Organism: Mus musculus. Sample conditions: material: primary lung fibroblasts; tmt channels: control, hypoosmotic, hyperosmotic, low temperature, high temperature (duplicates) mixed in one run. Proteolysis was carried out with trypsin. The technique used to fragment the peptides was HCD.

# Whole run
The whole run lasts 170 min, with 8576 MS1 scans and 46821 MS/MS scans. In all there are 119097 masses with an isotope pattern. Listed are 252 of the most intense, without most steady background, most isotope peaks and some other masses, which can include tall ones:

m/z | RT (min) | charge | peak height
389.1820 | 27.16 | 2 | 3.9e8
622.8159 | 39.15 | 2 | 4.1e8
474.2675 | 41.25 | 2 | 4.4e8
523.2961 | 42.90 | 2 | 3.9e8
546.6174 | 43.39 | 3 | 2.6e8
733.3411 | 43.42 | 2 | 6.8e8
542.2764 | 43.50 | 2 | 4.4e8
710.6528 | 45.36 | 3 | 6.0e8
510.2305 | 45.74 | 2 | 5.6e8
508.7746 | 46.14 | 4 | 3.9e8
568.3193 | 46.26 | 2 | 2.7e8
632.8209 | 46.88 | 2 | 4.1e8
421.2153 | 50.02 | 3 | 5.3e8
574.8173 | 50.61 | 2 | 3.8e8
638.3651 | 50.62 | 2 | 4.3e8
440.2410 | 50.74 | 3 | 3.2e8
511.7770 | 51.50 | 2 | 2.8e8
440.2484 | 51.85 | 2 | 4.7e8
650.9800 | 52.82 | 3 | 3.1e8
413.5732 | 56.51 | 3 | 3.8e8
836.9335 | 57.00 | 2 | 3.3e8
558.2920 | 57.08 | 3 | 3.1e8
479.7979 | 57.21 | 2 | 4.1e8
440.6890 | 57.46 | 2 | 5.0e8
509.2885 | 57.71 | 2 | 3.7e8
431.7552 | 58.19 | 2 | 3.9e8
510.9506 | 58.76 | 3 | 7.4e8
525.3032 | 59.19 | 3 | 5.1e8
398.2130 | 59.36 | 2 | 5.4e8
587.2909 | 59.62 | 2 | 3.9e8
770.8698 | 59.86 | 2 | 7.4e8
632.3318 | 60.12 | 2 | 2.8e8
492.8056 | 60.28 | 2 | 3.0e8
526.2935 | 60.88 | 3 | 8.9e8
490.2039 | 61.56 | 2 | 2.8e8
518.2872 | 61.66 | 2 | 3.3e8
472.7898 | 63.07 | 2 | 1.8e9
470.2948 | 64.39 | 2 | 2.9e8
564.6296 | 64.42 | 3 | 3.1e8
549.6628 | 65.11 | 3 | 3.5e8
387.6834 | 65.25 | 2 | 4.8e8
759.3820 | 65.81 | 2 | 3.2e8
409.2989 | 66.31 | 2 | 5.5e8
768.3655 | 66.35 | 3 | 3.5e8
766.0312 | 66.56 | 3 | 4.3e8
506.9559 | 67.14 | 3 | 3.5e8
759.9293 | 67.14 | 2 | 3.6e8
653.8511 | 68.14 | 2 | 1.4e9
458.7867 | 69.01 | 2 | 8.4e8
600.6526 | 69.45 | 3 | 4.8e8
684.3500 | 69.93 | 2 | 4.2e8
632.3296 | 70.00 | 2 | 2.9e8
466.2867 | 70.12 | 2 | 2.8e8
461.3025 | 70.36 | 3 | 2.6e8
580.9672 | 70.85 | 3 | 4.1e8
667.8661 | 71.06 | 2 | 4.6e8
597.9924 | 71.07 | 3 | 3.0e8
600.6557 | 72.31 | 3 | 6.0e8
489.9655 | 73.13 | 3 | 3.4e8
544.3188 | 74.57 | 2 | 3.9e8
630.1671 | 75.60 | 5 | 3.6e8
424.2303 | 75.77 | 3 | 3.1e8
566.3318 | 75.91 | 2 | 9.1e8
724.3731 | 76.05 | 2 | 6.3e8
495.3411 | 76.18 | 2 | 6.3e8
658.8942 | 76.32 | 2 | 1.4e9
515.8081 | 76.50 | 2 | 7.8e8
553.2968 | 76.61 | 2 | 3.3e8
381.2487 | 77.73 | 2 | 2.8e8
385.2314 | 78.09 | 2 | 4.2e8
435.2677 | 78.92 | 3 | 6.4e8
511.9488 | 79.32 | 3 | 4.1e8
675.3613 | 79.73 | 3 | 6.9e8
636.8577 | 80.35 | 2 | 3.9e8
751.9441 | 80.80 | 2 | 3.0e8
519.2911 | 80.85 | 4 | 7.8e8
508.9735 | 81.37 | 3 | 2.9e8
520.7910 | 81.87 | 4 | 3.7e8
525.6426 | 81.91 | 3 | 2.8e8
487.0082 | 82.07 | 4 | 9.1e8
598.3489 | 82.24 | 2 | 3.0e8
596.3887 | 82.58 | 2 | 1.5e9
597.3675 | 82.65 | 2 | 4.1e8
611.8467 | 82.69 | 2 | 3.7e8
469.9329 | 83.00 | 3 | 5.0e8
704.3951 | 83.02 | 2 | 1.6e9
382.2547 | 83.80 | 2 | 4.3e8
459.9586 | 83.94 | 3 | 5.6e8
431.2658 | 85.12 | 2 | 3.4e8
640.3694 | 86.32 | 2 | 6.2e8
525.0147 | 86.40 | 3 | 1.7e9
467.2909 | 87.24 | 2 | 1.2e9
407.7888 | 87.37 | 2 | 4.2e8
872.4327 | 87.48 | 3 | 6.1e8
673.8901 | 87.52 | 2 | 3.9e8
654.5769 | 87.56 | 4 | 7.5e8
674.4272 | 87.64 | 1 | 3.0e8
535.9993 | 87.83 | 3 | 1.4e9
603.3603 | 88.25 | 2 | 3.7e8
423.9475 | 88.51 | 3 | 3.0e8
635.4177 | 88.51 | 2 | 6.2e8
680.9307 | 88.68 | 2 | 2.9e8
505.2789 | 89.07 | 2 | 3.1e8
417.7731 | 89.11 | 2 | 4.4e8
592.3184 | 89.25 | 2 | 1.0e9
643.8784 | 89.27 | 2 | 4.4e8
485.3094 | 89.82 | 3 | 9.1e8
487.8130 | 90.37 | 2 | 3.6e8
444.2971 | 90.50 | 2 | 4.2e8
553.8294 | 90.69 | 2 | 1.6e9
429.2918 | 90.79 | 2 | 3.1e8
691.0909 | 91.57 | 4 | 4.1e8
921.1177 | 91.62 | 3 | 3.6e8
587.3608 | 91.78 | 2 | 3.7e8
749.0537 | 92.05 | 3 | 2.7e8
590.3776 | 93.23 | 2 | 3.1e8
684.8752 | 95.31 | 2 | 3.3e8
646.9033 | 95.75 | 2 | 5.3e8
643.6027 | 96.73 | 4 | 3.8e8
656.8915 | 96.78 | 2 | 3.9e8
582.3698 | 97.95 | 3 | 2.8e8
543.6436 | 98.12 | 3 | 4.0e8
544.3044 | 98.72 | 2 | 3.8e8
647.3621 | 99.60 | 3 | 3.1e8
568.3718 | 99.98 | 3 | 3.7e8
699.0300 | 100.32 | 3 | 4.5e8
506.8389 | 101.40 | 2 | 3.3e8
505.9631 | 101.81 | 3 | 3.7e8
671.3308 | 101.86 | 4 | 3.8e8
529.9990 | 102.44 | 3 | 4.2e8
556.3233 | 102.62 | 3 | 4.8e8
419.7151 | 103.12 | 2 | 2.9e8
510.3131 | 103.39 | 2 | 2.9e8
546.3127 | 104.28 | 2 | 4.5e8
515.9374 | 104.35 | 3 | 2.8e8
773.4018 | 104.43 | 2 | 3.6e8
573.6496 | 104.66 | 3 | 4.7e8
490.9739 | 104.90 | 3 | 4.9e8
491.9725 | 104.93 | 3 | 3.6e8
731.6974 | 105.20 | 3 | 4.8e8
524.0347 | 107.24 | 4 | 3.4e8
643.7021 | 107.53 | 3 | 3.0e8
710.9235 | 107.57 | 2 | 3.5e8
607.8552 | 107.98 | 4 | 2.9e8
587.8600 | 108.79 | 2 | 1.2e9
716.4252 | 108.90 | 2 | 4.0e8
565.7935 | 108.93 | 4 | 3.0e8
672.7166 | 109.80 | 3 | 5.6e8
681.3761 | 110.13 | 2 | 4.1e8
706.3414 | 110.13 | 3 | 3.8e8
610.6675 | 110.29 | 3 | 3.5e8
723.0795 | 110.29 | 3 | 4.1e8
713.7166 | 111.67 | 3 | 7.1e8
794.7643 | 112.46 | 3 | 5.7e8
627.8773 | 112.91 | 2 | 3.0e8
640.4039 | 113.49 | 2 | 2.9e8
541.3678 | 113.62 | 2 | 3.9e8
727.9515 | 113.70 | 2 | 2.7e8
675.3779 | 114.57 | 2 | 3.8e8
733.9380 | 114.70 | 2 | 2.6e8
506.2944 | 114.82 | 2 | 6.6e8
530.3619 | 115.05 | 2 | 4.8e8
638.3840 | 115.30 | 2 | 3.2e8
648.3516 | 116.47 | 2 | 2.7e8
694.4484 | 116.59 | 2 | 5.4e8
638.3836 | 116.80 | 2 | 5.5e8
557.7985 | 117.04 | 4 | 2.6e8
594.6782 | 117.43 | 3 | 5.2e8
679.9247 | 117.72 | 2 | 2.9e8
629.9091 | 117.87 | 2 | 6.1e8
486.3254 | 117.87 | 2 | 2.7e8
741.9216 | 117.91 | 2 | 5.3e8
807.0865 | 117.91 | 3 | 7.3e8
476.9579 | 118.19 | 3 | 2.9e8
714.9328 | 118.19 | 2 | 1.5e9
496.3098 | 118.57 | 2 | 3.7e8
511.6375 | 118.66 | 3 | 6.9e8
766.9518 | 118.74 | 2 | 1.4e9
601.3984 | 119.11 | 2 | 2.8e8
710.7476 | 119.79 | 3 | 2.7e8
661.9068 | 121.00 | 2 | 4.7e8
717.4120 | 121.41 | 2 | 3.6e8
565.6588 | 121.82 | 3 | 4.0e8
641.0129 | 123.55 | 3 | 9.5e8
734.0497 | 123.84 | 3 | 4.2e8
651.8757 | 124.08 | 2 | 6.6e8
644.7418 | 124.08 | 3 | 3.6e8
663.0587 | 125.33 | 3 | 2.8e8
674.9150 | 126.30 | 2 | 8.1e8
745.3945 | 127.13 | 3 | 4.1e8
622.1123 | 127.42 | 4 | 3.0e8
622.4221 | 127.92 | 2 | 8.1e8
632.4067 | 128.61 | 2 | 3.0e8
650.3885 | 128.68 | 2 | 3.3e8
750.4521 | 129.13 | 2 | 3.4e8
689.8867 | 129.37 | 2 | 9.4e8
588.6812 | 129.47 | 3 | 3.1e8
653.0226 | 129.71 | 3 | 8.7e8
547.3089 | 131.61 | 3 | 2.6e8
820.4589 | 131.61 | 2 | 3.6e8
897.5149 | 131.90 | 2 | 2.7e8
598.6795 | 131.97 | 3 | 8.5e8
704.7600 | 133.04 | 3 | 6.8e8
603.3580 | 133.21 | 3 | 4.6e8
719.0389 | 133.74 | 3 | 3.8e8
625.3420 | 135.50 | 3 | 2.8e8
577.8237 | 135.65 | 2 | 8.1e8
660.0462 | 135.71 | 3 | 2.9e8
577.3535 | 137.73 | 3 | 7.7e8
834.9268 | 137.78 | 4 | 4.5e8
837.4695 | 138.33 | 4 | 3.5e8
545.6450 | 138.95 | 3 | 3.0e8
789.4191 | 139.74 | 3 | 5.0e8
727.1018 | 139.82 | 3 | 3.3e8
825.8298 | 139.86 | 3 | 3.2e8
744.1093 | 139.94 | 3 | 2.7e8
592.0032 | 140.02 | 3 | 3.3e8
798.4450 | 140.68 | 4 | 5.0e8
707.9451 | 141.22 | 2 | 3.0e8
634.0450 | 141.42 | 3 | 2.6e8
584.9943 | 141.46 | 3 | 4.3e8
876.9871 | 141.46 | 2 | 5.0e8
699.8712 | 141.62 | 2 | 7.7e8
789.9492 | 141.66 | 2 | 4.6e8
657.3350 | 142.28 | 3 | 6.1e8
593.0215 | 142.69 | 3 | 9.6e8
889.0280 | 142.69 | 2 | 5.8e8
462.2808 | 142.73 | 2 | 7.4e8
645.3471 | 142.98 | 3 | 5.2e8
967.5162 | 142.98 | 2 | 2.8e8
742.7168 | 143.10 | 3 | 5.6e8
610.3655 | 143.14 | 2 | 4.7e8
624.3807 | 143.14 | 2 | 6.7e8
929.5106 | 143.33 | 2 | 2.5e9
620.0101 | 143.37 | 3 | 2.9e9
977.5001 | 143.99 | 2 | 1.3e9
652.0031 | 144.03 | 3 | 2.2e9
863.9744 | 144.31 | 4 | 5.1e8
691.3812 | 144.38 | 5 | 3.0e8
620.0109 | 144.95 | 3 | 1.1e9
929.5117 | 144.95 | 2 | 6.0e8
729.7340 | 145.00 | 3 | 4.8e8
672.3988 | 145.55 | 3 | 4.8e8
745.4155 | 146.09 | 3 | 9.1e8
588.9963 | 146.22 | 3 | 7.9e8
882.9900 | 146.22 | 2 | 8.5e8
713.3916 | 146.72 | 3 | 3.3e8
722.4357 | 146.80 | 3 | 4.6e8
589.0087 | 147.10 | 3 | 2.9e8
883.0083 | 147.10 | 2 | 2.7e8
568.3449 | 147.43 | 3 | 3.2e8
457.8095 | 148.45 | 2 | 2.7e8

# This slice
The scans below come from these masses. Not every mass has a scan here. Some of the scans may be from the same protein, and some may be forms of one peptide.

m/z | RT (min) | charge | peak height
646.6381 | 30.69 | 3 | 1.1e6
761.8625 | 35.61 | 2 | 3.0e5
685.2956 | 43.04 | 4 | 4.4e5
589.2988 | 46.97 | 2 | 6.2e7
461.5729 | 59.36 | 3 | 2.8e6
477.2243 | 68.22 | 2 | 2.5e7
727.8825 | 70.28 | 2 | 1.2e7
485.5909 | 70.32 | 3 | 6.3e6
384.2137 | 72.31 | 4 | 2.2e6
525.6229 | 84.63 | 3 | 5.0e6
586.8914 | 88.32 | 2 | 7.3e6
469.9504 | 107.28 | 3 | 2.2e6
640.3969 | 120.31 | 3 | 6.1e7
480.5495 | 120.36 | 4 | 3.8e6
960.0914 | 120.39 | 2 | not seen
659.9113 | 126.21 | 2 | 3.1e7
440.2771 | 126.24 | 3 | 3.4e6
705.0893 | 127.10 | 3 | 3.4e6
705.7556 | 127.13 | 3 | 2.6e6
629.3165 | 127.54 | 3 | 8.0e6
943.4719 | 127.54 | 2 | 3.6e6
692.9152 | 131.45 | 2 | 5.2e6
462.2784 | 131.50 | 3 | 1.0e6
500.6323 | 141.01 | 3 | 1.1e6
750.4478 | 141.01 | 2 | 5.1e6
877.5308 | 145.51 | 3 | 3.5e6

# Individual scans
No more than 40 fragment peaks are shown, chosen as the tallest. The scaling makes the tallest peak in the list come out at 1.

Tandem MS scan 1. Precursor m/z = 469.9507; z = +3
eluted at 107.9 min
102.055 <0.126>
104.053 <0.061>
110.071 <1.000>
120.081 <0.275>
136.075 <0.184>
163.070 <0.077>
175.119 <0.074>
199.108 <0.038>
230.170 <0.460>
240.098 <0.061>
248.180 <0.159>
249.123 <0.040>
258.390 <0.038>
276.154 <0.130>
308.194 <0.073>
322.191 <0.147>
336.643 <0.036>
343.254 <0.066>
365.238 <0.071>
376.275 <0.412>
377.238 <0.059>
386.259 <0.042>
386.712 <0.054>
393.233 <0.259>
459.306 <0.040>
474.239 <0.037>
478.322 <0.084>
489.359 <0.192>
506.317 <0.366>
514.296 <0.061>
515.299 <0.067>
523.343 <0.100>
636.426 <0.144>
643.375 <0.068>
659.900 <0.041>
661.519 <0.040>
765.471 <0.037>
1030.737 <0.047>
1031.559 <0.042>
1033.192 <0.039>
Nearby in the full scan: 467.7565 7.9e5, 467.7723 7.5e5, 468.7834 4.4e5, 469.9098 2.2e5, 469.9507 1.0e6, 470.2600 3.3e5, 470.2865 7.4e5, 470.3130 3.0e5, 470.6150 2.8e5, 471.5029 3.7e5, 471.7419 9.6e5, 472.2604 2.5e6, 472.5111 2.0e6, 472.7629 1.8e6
Candidate sequences:
  (+229.16)-YIHEFLK(+229.16) | 99%
Source protein: Tenascin XB (Tnxb, A0A5F8MPH8)
Peaks accounted for: 102.055: imm. E, 110.071: imm. H, 120.081: imm. F, 136.075: imm. Y, 230.170: cleaved tag, 322.191: b3++, 365.238: a1, 376.275: y1, 386.712: b4++, 393.233: b1, 478.322: a2, 489.359: y2, 506.317: b2, 636.426: y3, 643.375: b3, 765.471: y4

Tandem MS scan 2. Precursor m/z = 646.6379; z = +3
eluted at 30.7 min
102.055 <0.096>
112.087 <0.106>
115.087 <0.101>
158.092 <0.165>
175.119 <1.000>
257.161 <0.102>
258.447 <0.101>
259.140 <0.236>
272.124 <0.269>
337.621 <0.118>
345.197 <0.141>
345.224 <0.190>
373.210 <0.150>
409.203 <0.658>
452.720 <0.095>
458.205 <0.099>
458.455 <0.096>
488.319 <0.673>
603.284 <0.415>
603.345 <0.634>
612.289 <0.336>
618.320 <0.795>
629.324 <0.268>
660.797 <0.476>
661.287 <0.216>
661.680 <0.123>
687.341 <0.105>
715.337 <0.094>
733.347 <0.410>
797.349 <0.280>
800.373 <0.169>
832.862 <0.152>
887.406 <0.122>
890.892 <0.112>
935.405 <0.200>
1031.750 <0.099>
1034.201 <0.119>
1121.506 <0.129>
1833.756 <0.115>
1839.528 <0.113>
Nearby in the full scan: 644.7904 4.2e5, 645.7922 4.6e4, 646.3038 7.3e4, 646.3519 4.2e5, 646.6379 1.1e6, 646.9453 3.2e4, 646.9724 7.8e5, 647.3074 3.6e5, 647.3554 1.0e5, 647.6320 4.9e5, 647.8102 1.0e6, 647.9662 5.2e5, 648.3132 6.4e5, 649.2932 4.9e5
Candidate sequences:
  (+229.16)-DSGRGDSVSDN(+0.98)GSEAVR | 99%
Source protein: Programmed cell death protein 4 (Pdcd4, Q61823)
Peaks accounted for: 102.055: imm. E, 112.087: imm. R-NH3, 158.092: y1-NH3, 175.119: y1, 257.161: y2-NH3, 345.197: b1, 345.224: y3, 409.203: b6++, 452.720: b7++, 603.284: b10++, 618.320: y6, 660.797: b11++, 715.337: y7-H2O, 733.347: y7, 797.349: b14++, 800.373: b6-NH3, 832.862: b15++, 887.406: b7-NH3, 935.405: y9, 1121.506: y11

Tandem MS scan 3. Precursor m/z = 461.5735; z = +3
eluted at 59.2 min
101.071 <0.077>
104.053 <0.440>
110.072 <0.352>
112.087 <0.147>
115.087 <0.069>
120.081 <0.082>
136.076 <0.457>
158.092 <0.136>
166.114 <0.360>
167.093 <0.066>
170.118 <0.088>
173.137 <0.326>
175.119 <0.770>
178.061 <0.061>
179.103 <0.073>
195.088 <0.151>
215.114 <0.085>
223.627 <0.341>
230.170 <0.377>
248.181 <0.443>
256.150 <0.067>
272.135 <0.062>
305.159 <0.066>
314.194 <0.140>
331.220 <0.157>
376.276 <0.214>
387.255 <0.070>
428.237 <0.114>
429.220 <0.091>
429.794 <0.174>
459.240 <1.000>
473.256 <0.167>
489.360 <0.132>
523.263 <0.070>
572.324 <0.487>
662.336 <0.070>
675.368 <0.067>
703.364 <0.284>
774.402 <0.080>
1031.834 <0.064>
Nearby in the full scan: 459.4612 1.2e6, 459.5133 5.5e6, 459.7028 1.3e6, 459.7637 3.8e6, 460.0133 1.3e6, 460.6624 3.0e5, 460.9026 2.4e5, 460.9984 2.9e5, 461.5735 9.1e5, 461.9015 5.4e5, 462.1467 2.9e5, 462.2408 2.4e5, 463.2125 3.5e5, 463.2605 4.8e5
Candidate sequences:
  (+229.16)-GGDLMAYDRR | 99%
Source protein: Heterogeneous nuclear ribonucleoprotein K (Hnrnpk, P61979)
Peaks accounted for: 104.053: imm. M, 112.087: imm. R-NH3, 136.076: imm. Y, 158.092: y1-NH3, 166.114: y2++, 175.119: y1, 215.114: y3-NH3++, 223.627: y3++, 230.170: cleaved tag, 272.135: internal DR, 305.159: y4++, 314.194: y2-NH3, 331.220: y2, 428.237: y3-H2O, 429.220: y3-NH3, 459.240: b3, 572.324: b4, 662.336: y5-H2O, 675.368: a5, 703.364: b5, 774.402: b6

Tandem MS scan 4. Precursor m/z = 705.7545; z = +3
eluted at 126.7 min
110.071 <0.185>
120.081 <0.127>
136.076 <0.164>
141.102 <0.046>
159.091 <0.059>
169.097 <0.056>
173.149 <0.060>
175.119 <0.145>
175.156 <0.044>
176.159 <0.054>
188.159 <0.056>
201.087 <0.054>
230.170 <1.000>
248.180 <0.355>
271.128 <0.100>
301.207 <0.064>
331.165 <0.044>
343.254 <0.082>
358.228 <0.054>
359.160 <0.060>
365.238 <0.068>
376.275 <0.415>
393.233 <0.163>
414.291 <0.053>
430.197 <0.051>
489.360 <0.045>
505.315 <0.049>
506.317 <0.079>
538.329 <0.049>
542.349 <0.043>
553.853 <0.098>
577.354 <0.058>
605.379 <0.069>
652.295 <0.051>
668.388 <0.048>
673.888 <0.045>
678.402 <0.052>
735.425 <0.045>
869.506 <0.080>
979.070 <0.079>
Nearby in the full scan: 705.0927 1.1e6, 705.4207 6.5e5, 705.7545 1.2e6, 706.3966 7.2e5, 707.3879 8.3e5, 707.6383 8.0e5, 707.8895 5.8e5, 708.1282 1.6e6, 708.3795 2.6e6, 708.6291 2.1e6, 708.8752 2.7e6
Candidate sequences:
  (+229.16)-YIATITDK(+229.16)EMLK(+229.16) at M+2 | 99%
Source protein: Ankyrin repeat domain-containing protein 17 (Ankrd17, Q99NH0)
Peaks accounted for: 136.076: imm. Y, 230.170: cleaved tag, 365.238: a1, 376.275: y1, 393.233: b1, 489.360: y2, 506.317: b2, 553.853: y5++, 577.354: b3, 678.402: b4

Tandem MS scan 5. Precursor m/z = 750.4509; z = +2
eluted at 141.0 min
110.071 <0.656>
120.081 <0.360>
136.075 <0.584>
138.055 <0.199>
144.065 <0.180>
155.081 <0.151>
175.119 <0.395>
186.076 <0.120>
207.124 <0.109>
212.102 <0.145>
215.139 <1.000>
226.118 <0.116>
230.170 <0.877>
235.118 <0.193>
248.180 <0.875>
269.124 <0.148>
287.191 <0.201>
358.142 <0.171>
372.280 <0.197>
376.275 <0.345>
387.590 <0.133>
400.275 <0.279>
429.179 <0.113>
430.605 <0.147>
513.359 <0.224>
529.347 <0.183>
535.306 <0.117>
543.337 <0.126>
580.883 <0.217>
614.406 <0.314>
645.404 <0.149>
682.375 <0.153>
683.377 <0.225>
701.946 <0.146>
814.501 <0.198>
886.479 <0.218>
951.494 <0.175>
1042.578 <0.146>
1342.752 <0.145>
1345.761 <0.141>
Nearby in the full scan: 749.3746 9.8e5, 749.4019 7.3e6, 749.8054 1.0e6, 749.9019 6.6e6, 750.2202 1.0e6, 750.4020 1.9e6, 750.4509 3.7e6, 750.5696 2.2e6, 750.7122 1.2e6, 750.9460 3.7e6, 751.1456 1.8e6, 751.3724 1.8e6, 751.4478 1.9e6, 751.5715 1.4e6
Candidate sequences:
  (+229.16)-GLLTPMEAVIAR | 90%
Source protein: URB2 ribosome biogenesis 2 homolog (S. cerevisiae) (Urb2, E9Q7L1)
Peaks accounted for: 175.119: y1, 230.170: cleaved tag, 287.191: b1, 358.142: internal PME, 372.280: a2, 400.275: b2, 429.179: internal PMEA, 513.359: b3, 529.347: y5, 614.406: b4, 886.479: y8, 1042.578: b8

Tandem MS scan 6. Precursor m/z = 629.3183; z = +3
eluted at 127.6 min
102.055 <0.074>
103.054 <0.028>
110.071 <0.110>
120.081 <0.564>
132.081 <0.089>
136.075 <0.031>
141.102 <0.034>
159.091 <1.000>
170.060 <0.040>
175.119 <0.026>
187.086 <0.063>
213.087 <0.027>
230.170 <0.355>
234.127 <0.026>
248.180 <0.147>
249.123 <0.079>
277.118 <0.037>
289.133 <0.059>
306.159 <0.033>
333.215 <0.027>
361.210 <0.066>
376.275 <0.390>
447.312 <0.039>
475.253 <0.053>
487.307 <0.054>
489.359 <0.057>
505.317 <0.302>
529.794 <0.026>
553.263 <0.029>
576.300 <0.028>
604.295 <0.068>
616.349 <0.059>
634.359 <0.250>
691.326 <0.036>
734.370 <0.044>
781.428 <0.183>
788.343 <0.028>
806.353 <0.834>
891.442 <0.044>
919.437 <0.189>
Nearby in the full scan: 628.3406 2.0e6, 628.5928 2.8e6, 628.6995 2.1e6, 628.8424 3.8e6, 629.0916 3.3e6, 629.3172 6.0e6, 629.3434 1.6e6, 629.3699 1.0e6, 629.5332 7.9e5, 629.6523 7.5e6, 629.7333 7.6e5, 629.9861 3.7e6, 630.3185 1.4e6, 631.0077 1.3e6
Candidate sequences:
  (+229.16)-MNESDIWFEEK(+229.16) | 99%
Source protein: Sorting nexin-1 (Snx1, Q9WV80)
Peaks accounted for: 102.055: imm. E, 120.081: imm. F, 159.091: imm. W, 230.170: cleaved tag, 249.123: internal FE-CO, 277.118: internal FE, 333.215: a1, 361.210: b1, 376.275: y1, 475.253: b2, 487.307: y2-H2O, 505.317: y2, 576.300: a3, 604.295: b3, 616.349: y3-H2O, 634.359: y3, 691.326: b4, 781.428: y4, 788.343: b5-H2O, 806.353: b5, 891.442: a6, 919.437: b6

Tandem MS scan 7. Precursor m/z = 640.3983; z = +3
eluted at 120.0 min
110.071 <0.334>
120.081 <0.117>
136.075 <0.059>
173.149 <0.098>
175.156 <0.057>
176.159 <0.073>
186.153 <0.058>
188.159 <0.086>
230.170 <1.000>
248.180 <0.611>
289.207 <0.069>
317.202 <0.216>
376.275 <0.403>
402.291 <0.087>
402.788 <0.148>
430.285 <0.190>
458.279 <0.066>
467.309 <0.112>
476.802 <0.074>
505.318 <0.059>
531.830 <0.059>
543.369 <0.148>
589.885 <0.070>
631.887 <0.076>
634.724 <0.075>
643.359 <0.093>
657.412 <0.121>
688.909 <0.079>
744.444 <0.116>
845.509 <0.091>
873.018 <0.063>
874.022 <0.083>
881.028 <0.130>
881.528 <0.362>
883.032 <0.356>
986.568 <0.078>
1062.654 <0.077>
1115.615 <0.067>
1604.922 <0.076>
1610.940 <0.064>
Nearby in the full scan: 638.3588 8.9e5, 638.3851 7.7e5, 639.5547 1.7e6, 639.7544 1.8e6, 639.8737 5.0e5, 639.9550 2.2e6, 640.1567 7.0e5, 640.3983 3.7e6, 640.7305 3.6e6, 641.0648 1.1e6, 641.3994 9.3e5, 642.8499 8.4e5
Candidate sequences:
  (+229.16)-SLLNSLEEAK(+229.16)K(+229.16) | 99%
Source protein: Clusterin (Clu, Q06890)
Peaks accounted for: 230.170: cleaved tag, 289.207: a1, 317.202: b1, 376.275: y1, 402.291: a2, 402.788: y3++, 430.285: b2, 467.309: y4++, 531.830: y5++, 543.369: b3, 631.887: y7++, 634.724: precursor-NH3+++, 657.412: b4, 688.909: y8++, 744.444: b5, 986.568: b7, 1062.654: y5, 1115.615: b8

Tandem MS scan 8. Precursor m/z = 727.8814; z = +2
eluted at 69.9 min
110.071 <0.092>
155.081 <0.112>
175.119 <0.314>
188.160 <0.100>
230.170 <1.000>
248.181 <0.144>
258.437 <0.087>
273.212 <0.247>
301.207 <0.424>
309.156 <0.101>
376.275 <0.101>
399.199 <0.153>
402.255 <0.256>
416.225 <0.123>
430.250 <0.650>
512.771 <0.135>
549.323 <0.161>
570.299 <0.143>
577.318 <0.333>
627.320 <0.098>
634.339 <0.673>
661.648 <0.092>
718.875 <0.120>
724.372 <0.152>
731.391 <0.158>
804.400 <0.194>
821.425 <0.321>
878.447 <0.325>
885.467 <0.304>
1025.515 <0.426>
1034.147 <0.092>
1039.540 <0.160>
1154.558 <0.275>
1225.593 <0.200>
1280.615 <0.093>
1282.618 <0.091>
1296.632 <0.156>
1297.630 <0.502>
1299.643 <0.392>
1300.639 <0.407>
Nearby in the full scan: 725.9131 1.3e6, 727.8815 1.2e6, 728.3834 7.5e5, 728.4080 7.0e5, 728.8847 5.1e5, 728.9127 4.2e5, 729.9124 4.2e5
Candidate sequences:
  (+229.16)-AEFGPPGPGPGSR | 99%
Source protein: Aminopeptidase B (Rnpep, Q8VCT3)
Peaks accounted for: 155.081: internal GP, 175.119: y1, 230.170: cleaved tag, 273.212: a1, 301.207: b1, 309.156: internal GPPG, 399.199: y4-NH3, 402.255: a2, 416.225: y4, 430.250: b2, 549.323: a3, 570.299: y6, 577.318: b3, 627.320: y7, 634.339: b4, 718.875: precursor-H2O++, 724.372: y8, 731.391: b5, 804.400: y9-NH3, 821.425: y9, 878.447: y10, 885.467: b7, 1025.515: y11, 1039.540: b9, 1154.558: y12

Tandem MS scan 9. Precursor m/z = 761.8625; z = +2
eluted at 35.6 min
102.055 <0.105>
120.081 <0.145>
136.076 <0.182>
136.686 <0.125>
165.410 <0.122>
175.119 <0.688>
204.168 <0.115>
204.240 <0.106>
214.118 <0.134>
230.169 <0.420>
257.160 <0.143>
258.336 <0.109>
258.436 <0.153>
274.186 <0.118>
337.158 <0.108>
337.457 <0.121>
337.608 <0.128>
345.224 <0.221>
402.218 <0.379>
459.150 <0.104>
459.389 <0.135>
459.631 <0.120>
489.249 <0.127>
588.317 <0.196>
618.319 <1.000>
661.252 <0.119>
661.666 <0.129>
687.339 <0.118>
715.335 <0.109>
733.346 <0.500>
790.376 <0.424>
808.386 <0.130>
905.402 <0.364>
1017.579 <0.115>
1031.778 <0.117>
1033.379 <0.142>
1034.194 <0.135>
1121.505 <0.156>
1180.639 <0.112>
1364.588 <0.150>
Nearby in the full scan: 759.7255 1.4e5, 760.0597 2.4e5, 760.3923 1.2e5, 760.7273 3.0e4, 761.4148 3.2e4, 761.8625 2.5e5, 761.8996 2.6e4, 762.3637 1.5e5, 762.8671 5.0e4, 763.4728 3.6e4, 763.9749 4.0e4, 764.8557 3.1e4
Compared with scan 2, the neutral mass is about 415.18 Da lighter. Recurring here: scan 2's y1, y3, y6, y7 and y11.
Candidate sequences:
  (+229.16)-GDSVSDN(+0.98)GSEAVR | 99%
Source protein: Programmed cell death protein 4 (Pdcd4, Q61823)
Peaks accounted for: 102.055: imm. E, 175.119: y1, 230.169: cleaved tag, 257.160: y2-NH3, 274.186: y2, 345.224: y3, 402.218: b2, 489.249: b3, 588.317: b4, 618.319: y6, 715.335: y7-H2O, 733.346: y7, 790.376: b6, 905.402: b7, 1121.505: y11

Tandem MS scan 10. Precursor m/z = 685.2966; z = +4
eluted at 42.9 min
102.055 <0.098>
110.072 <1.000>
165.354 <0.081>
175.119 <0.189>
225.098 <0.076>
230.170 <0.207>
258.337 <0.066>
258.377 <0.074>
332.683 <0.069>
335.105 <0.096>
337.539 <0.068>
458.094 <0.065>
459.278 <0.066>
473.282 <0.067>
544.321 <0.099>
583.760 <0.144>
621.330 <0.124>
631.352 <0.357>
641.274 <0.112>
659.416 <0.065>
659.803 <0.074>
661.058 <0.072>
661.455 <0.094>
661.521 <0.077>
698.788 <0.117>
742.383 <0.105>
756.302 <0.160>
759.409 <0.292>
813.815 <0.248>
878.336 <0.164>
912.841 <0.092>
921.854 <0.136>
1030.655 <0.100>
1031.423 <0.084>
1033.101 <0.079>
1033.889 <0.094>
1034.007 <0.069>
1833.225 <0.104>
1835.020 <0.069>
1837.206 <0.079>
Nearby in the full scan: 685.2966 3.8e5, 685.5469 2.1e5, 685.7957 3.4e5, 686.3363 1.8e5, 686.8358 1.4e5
Candidate sequences:
  (+229.16)-YRDEEEDDDDDESHQSALANR | 99%
Source protein: Phosphatase and actin regulator 4 (Phactr4, Q501J7)
Peaks accounted for: 102.055: imm. E, 110.072: imm. H, 175.119: y1, 225.098: internal SH, 230.170: cleaved tag, 332.683: b3++, 473.282: y4, 544.321: y5, 583.760: b7++, 631.352: y6, 641.274: b8++, 698.788: b9++, 742.383: y7-NH3, 756.302: b10++, 759.409: y7, 813.815: b11++, 878.336: b12++, 912.841: b13-H2O++, 921.854: b13++

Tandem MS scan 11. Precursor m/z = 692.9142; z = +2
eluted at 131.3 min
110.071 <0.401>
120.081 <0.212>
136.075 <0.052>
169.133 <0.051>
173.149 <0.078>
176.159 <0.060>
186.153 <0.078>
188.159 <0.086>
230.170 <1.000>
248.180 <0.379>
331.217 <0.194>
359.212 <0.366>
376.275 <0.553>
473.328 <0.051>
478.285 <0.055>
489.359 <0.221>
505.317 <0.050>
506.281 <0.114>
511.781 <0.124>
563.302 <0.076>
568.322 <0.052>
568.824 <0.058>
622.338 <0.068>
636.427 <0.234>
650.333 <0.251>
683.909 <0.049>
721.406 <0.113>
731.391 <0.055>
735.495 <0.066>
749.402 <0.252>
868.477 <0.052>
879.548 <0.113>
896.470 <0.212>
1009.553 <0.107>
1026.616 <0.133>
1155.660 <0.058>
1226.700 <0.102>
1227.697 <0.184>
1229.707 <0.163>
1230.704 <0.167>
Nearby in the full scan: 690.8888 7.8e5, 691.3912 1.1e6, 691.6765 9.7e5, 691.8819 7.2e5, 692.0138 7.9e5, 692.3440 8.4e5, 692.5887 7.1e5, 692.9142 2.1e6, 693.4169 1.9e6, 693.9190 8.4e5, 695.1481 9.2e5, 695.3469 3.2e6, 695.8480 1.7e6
Candidate sequences:
  (+229.16)-EFGSVFLK(+229.16) | 99%
Source protein: URB2 ribosome biogenesis 2 homolog (S. cerevisiae) (Urb2, E9Q7L1)
Peaks accounted for: 120.081: imm. F, 230.170: cleaved tag, 331.217: a1, 359.212: b1, 376.275: y1, 478.285: a2, 489.359: y2, 506.281: b2, 563.302: b3, 622.338: a4, 636.427: y3, 650.333: b4, 683.909: precursor-H2O++, 721.406: a5, 731.391: b5-H2O, 735.495: y4, 749.402: b5, 868.477: a6, 879.548: y6, 896.470: b6, 1009.553: b7, 1026.616: y7

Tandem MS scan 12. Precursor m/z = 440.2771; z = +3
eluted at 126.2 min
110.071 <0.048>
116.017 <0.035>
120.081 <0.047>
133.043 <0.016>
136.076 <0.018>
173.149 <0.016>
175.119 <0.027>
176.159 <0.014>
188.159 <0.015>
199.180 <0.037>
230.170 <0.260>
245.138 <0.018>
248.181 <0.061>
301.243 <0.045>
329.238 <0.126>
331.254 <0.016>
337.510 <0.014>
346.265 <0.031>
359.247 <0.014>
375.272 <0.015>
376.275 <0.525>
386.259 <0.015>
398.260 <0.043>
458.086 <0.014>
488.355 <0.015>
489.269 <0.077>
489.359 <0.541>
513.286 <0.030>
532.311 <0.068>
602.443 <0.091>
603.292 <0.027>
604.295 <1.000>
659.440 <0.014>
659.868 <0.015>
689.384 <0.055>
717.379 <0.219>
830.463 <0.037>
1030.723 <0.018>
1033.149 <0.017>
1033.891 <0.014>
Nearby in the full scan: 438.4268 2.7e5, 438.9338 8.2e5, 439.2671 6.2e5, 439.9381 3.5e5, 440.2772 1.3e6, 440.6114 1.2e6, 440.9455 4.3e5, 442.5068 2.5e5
Candidate sequences:
  (+229.16)-VC(+57.02)DLLLK(+229.16) | 99%
Source protein: Ankyrin repeat domain-containing protein 17 (Ankrd17, Q99NH0)
Peaks accounted for: 133.043: imm. C(cam), 230.170: cleaved tag, 301.243: a1, 329.238: b1, 359.247: y1-NH3, 376.275: y1, 489.269: b2, 489.359: y2, 602.443: y3, 604.295: b3, 689.384: a4, 717.379: b4, 830.463: b5

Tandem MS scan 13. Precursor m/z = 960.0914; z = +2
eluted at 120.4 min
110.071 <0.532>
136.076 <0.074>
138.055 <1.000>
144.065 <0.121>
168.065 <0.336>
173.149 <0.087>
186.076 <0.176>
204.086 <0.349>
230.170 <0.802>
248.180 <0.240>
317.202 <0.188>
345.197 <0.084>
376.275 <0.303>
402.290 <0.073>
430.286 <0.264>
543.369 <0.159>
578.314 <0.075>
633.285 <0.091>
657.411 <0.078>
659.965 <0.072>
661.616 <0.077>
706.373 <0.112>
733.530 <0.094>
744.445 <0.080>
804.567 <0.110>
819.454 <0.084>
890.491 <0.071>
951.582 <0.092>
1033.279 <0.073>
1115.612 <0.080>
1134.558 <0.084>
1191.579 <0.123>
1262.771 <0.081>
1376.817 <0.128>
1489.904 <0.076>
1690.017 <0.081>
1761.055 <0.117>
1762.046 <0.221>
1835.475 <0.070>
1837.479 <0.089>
The same neutral mass as scan 7, in a different charge state and at about the same time. Shared peaks include that scan's b1, b2, b3, b4, b5, b8 and y1.
Candidate sequences:
  (+229.16)-SLLNSLEEAK(+229.16)K(+229.16) | 99%
Source protein: Clusterin (Clu, Q06890)
Peaks accounted for: 230.170: cleaved tag, 317.202: b1, 376.275: y1, 402.290: a2, 430.286: b2, 543.369: b3, 657.411: b4, 733.530: y2, 744.445: b5, 804.567: y3, 951.582: precursor-NH3++, 1115.612: b8, 1262.771: y7, 1376.817: y8, 1489.904: y9

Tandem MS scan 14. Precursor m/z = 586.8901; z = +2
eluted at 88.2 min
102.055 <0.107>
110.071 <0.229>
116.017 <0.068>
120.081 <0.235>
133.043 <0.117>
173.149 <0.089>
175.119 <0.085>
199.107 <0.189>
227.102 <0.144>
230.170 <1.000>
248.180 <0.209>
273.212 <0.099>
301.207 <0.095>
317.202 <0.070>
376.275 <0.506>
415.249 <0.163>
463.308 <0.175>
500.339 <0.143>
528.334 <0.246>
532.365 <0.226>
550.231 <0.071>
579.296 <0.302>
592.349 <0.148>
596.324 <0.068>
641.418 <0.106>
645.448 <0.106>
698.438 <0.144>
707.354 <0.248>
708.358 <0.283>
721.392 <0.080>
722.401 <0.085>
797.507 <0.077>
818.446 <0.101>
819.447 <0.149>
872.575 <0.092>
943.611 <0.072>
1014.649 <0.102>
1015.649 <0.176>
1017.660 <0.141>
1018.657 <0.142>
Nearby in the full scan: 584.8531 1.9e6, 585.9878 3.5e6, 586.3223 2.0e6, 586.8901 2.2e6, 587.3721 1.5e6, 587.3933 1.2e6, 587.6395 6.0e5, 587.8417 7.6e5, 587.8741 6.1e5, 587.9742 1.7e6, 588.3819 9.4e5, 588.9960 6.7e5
Candidate sequences:
  (+229.16)-AGGIIGVK(+229.16) | 99%
Source protein: Heterogeneous nuclear ribonucleoprotein K (Hnrnpk, P61979)
Peaks accounted for: 230.170: cleaved tag, 273.212: a1, 301.207: b1, 376.275: y1, 415.249: b3, 500.339: a4, 528.334: b4, 532.365: y3, 641.418: b5, 645.448: y4, 698.438: b6, 797.507: b7, 872.575: y7

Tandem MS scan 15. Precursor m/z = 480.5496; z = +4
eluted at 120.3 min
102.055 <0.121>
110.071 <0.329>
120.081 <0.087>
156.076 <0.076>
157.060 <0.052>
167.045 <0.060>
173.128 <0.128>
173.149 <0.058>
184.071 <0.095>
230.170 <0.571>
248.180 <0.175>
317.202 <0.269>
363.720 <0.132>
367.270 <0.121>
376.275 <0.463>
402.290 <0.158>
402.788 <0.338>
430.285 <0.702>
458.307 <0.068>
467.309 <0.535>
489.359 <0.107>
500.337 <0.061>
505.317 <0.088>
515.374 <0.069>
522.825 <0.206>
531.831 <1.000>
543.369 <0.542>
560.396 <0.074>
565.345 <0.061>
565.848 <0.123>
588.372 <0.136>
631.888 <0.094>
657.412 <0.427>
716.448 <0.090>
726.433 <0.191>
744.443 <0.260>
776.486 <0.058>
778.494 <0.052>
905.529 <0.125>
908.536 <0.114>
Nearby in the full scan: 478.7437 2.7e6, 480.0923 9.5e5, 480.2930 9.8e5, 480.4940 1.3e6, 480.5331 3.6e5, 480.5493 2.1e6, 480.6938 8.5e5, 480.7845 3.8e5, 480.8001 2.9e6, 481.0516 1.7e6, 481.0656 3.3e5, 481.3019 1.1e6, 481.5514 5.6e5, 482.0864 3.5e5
The same neutral mass as scan 13, in a different charge state and at about the same time. The peaks in common include scan 13's b1, b2, b3, b4, b5 and y1.
Candidate sequences:
  (+229.16)-SLLNSLEEAK(+229.16)K(+229.16) | 99%
Source protein: Clusterin (Clu, Q06890)
Peaks accounted for: 102.055: imm. E, 230.170: cleaved tag, 317.202: b1, 367.270: y2++, 376.275: y1, 402.290: a2, 402.788: y3++, 430.285: b2, 458.307: y4-H2O++, 467.309: y4++, 515.374: a3, 522.825: y5-H2O++, 531.831: y5++, 543.369: b3, 588.372: y6++, 631.888: y7++, 657.412: b4, 716.448: a5, 726.433: b5-H2O, 744.443: b5

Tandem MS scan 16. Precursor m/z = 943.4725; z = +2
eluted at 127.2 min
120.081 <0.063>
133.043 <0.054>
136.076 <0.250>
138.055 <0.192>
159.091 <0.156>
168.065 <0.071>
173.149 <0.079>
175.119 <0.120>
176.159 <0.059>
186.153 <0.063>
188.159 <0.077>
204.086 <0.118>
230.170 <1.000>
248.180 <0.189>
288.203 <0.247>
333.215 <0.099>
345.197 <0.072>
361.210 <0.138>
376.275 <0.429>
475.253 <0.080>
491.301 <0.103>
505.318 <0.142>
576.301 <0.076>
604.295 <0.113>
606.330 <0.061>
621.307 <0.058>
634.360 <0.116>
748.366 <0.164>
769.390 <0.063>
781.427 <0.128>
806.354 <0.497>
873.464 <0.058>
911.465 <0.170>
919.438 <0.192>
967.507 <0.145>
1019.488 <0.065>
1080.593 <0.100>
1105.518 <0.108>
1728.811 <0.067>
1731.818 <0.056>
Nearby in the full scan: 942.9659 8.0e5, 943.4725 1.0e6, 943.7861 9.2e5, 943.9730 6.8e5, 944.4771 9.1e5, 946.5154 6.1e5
The same neutral mass as scan 6, in a different charge state and at about the same time. Recurring here: that scan's b2, b3, b5, b6, y1, y2, y3 and y4.
Candidate sequences:
  (+229.16)-MNESDIWFEEK(+229.16) | 99%
Source protein: Sorting nexin-1 (Snx1, Q9WV80)
Peaks accounted for: 120.081: imm. F, 159.091: imm. W, 230.170: cleaved tag, 333.215: a1, 361.210: b1, 376.275: y1, 475.253: b2, 505.318: y2, 576.301: a3, 604.295: b3, 634.360: y3, 781.427: y4, 806.354: b5, 919.438: b6, 967.507: y5, 1080.593: y6, 1105.518: b7
Probable co-eluting peptide: (+229.16)-FEDRIPTYEDQWSYYDDK(+229.16) [z=3] - 491.301: y2, 606.330: y3, 621.307: b3, 769.390: y4, 1019.488: y6

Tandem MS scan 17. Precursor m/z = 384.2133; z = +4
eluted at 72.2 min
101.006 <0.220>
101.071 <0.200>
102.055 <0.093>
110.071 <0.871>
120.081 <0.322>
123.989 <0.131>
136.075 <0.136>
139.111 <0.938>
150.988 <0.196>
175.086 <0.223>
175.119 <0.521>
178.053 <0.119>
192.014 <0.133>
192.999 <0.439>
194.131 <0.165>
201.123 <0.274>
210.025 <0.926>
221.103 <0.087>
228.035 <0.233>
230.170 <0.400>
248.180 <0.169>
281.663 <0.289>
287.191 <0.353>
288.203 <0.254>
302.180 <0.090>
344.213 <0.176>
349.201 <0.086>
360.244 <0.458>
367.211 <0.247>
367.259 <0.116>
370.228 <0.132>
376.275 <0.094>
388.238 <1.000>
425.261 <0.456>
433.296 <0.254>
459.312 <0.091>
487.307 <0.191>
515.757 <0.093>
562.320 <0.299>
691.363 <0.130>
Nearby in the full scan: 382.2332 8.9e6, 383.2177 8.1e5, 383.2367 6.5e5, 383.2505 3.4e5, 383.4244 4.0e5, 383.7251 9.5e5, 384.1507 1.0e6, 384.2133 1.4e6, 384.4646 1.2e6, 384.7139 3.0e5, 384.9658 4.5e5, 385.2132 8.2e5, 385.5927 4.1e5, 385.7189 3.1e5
Candidate sequences:
  (+229.16)-GTVQDLEHHLR | 99%
Source protein: Tenascin XB (Tnxb, A0A5F8MPH8)
Peaks accounted for: 101.071: imm. Q, 102.055: imm. E, 110.071: imm. H, 175.119: y1, 201.123: internal TV, 230.170: cleaved tag, 281.663: y4++, 287.191: b1, 288.203: y2, 360.244: a2, 370.228: b2-H2O, 388.238: b2, 425.261: y3, 459.312: a3, 487.307: b3, 515.757: y8-NH3++, 562.320: y4, 691.363: y5

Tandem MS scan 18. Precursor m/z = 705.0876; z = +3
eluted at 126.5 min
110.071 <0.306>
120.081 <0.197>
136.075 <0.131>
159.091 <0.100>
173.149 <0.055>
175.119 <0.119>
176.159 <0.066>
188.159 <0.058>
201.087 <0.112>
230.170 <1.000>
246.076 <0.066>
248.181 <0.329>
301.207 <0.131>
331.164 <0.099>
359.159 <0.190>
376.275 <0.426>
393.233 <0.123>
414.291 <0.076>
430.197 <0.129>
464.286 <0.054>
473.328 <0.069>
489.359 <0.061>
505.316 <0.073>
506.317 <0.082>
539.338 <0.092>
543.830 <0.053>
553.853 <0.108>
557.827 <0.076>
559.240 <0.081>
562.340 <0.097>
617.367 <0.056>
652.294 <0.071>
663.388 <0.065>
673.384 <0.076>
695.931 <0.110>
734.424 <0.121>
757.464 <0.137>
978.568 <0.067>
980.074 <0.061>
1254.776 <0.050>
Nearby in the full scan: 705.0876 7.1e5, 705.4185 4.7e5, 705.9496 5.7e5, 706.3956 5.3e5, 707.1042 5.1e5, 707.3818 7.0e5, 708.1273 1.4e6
Candidate sequences:
  (+229.16)-YIATITDK(+229.16)EMLK(+229.16) | 90%
Source protein: Ankyrin repeat domain-containing protein 17 (Ankrd17, Q99NH0)
Peaks accounted for: 136.075: imm. Y, 230.170: cleaved tag, 376.275: y1, 393.233: b1, 489.359: y2, 506.317: b2, 553.853: y5++

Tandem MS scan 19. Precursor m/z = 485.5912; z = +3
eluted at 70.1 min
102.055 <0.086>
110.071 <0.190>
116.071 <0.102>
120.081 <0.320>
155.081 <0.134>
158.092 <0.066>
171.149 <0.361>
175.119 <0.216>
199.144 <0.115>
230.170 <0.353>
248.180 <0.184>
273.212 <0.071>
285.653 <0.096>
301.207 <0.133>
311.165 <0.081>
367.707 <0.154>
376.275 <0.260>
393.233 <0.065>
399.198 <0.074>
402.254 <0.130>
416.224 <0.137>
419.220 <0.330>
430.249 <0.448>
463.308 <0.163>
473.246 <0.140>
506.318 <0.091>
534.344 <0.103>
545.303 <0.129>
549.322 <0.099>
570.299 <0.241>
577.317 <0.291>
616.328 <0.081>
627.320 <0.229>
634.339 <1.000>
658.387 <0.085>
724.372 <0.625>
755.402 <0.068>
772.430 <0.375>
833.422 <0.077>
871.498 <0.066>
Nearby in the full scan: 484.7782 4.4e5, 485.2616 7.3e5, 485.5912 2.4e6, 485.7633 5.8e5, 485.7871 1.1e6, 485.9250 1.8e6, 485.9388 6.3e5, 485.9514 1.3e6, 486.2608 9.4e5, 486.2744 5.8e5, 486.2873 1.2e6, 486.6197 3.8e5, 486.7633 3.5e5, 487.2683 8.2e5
Same neutral mass as scan 8, at another charge and at about the same time. Shared peaks include scan 8's b2, b3, b4, y1, y4, y6, y7 and y8.
Candidate sequences:
  (+229.16)-AEFGPPGPGPGSR | 99%
Source protein: Aminopeptidase B (Rnpep, Q8VCT3)
Peaks accounted for: 102.055: imm. E, 120.081: imm. F, 155.081: internal GP, 158.092: y1-NH3, 175.119: y1, 230.170: cleaved tag, 273.212: a1, 285.653: y6++, 301.207: b1, 399.198: y4-NH3, 402.254: a2, 416.224: y4, 430.249: b2, 473.246: y5, 549.322: a3, 570.299: y6, 577.317: b3, 616.328: b4-H2O, 627.320: y7, 634.339: b4, 724.372: y8

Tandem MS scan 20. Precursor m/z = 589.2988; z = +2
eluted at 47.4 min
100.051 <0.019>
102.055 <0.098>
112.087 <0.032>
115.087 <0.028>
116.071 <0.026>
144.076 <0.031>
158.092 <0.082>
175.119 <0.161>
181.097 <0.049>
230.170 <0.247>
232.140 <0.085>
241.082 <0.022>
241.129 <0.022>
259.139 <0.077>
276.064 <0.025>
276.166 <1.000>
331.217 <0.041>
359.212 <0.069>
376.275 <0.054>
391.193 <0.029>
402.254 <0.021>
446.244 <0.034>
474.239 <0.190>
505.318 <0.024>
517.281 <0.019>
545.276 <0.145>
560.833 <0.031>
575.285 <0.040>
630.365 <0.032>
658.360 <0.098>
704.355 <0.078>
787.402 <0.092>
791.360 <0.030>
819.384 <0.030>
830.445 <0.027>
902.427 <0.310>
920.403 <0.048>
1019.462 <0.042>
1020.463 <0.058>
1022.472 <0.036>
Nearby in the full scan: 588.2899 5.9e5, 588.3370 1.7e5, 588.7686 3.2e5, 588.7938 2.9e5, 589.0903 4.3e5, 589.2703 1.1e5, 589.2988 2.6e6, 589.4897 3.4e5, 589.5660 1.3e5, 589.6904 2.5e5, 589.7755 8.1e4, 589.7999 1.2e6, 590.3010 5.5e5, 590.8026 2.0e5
Candidate sequences:
  (+229.16)-EDALEDTR | 99%
Source protein: Clusterin (Clu, Q06890)
Peaks accounted for: 102.055: imm. E, 112.087: imm. R-NH3, 158.092: y1-NH3, 175.119: y1, 230.170: cleaved tag, 259.139: y2-NH3, 276.166: y2, 331.217: a1, 359.212: b1, 391.193: y3, 446.244: a2, 474.239: b2, 517.281: a3, 545.276: b3, 630.365: a4, 658.360: b4, 704.355: y6, 787.402: b5, 819.384: y7, 902.427: b6

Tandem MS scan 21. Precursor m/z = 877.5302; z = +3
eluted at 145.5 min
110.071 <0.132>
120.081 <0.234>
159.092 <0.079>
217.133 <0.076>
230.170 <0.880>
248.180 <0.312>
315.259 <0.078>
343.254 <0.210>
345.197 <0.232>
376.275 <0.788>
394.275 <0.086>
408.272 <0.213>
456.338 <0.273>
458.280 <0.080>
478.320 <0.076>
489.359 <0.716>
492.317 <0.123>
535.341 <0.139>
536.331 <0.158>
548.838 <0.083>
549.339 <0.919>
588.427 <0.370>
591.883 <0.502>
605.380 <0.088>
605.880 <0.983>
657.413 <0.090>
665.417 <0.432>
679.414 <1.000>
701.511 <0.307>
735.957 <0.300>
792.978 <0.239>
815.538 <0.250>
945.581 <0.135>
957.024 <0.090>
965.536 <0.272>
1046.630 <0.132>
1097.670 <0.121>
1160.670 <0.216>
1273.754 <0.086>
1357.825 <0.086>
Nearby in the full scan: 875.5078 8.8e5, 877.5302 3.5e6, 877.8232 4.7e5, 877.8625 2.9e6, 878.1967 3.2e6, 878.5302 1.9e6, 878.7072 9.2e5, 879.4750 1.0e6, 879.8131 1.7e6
Candidate sequences:
  (+229.16)-DLK(+229.16)PANLFINTEDLVLK(+229.16) | 99%
Source protein: Mitogen-activated protein kinase 6 (Mapk6, Q61532)
Peaks accounted for: 120.081: imm. F, 230.170: cleaved tag, 345.197: b1, 376.275: y1, 408.272: b3++, 458.280: b2, 489.359: y2, 492.317: b5++, 549.339: b6++, 588.427: y3, 605.880: b7++, 679.414: b8++, 701.511: y4, 735.957: b9++, 792.978: b10++, 815.538: b3, 945.581: y6, 957.024: b13-NH3++, 965.536: b13++, 1046.630: y7, 1097.670: b6, 1160.670: y8, 1273.754: y9, 1357.825: b8

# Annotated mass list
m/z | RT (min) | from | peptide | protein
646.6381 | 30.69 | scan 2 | (+229.16)-DSGRGDSVSDN(+0.98)GSEAVR | Pdcd4
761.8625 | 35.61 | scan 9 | (+229.16)-GDSVSDN(+0.98)GSEAVR | Pdcd4
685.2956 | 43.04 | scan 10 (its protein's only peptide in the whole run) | (+229.16)-YRDEEEDDDDDESHQSALANR | Phactr4 (rests on one peptide)
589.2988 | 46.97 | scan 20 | (+229.16)-EDALEDTR | Clu
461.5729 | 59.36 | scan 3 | (+229.16)-GGDLMAYDRR | Hnrnpk
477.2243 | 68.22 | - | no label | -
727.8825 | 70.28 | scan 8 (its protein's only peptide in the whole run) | (+229.16)-AEFGPPGPGPGSR | Rnpep (rests on one peptide)
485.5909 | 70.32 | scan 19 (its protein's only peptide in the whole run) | (+229.16)-AEFGPPGPGPGSR | Rnpep (rests on one peptide)
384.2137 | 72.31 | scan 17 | (+229.16)-GTVQDLEHHLR | Tnxb
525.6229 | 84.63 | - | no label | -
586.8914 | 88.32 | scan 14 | (+229.16)-AGGIIGVK(+229.16) | Hnrnpk
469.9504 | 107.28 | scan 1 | (+229.16)-YIHEFLK(+229.16) | Tnxb
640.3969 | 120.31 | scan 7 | (+229.16)-SLLNSLEEAK(+229.16)K(+229.16) | Clu
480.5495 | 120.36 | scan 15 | (+229.16)-SLLNSLEEAK(+229.16)K(+229.16) | Clu
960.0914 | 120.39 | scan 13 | (+229.16)-SLLNSLEEAK(+229.16)K(+229.16) | Clu
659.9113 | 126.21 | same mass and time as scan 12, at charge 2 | (+229.16)-VC(+57.02)DLLLK(+229.16) | Ankrd17
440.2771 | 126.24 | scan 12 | (+229.16)-VC(+57.02)DLLLK(+229.16) | Ankrd17
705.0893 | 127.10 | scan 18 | (+229.16)-YIATITDK(+229.16)EMLK(+229.16) | Ankrd17
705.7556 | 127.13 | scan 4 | (+229.16)-YIATITDK(+229.16)EMLK(+229.16) at M+2 | Ankrd17
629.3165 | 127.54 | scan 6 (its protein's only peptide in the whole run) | (+229.16)-MNESDIWFEEK(+229.16) | Snx1 (rests on one peptide)
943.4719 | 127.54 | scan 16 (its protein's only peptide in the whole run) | (+229.16)-MNESDIWFEEK(+229.16) | Snx1 (rests on one peptide)
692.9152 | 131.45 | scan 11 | (+229.16)-EFGSVFLK(+229.16) | Urb2
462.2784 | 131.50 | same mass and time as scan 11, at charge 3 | (+229.16)-EFGSVFLK(+229.16) | Urb2
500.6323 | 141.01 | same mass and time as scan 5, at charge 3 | (+229.16)-GLLTPMEAVIAR | Urb2
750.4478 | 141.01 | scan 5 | (+229.16)-GLLTPMEAVIAR | Urb2
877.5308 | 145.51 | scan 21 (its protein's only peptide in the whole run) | (+229.16)-DLK(+229.16)PANLFINTEDLVLK(+229.16) | Mapk6 (rests on one peptide)

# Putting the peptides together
- Scans 1 and 17: 2 peptides of Tenascin XB (Tnxb, A0A5F8MPH8). These scans cover residues 979-989 and 1007-1013 of its 4356 residues.
- Scans 2 and 9: 2 peptides of Programmed cell death protein 4 (Pdcd4, Q61823). These scans cover residues 70-86 of its 469 residues.
- Scans 3 and 14: 2 peptides of Heterogeneous nuclear ribonucleoprotein K (Hnrnpk, P61979). These scans cover residues 156-163 and 317-326 of its 463 residues.
- Scans 4, 12 and 18: 2 peptides of Ankyrin repeat domain-containing protein 17 (Ankrd17, Q99NH0). These scans cover residues 49-55 and 1417-1428 of its 2603 residues.
- Scans 5 and 11: 2 peptides of URB2 ribosome biogenesis 2 homolog (S. cerevisiae) (Urb2, E9Q7L1). These scans cover residues 273-284 and 1362-1369 of its 1524 residues.
- Scans 7, 13, 15 and 20: 2 peptides of Clusterin (Clu, Q06890). These scans cover residues 68-78 and 81-88 of its 448 residues.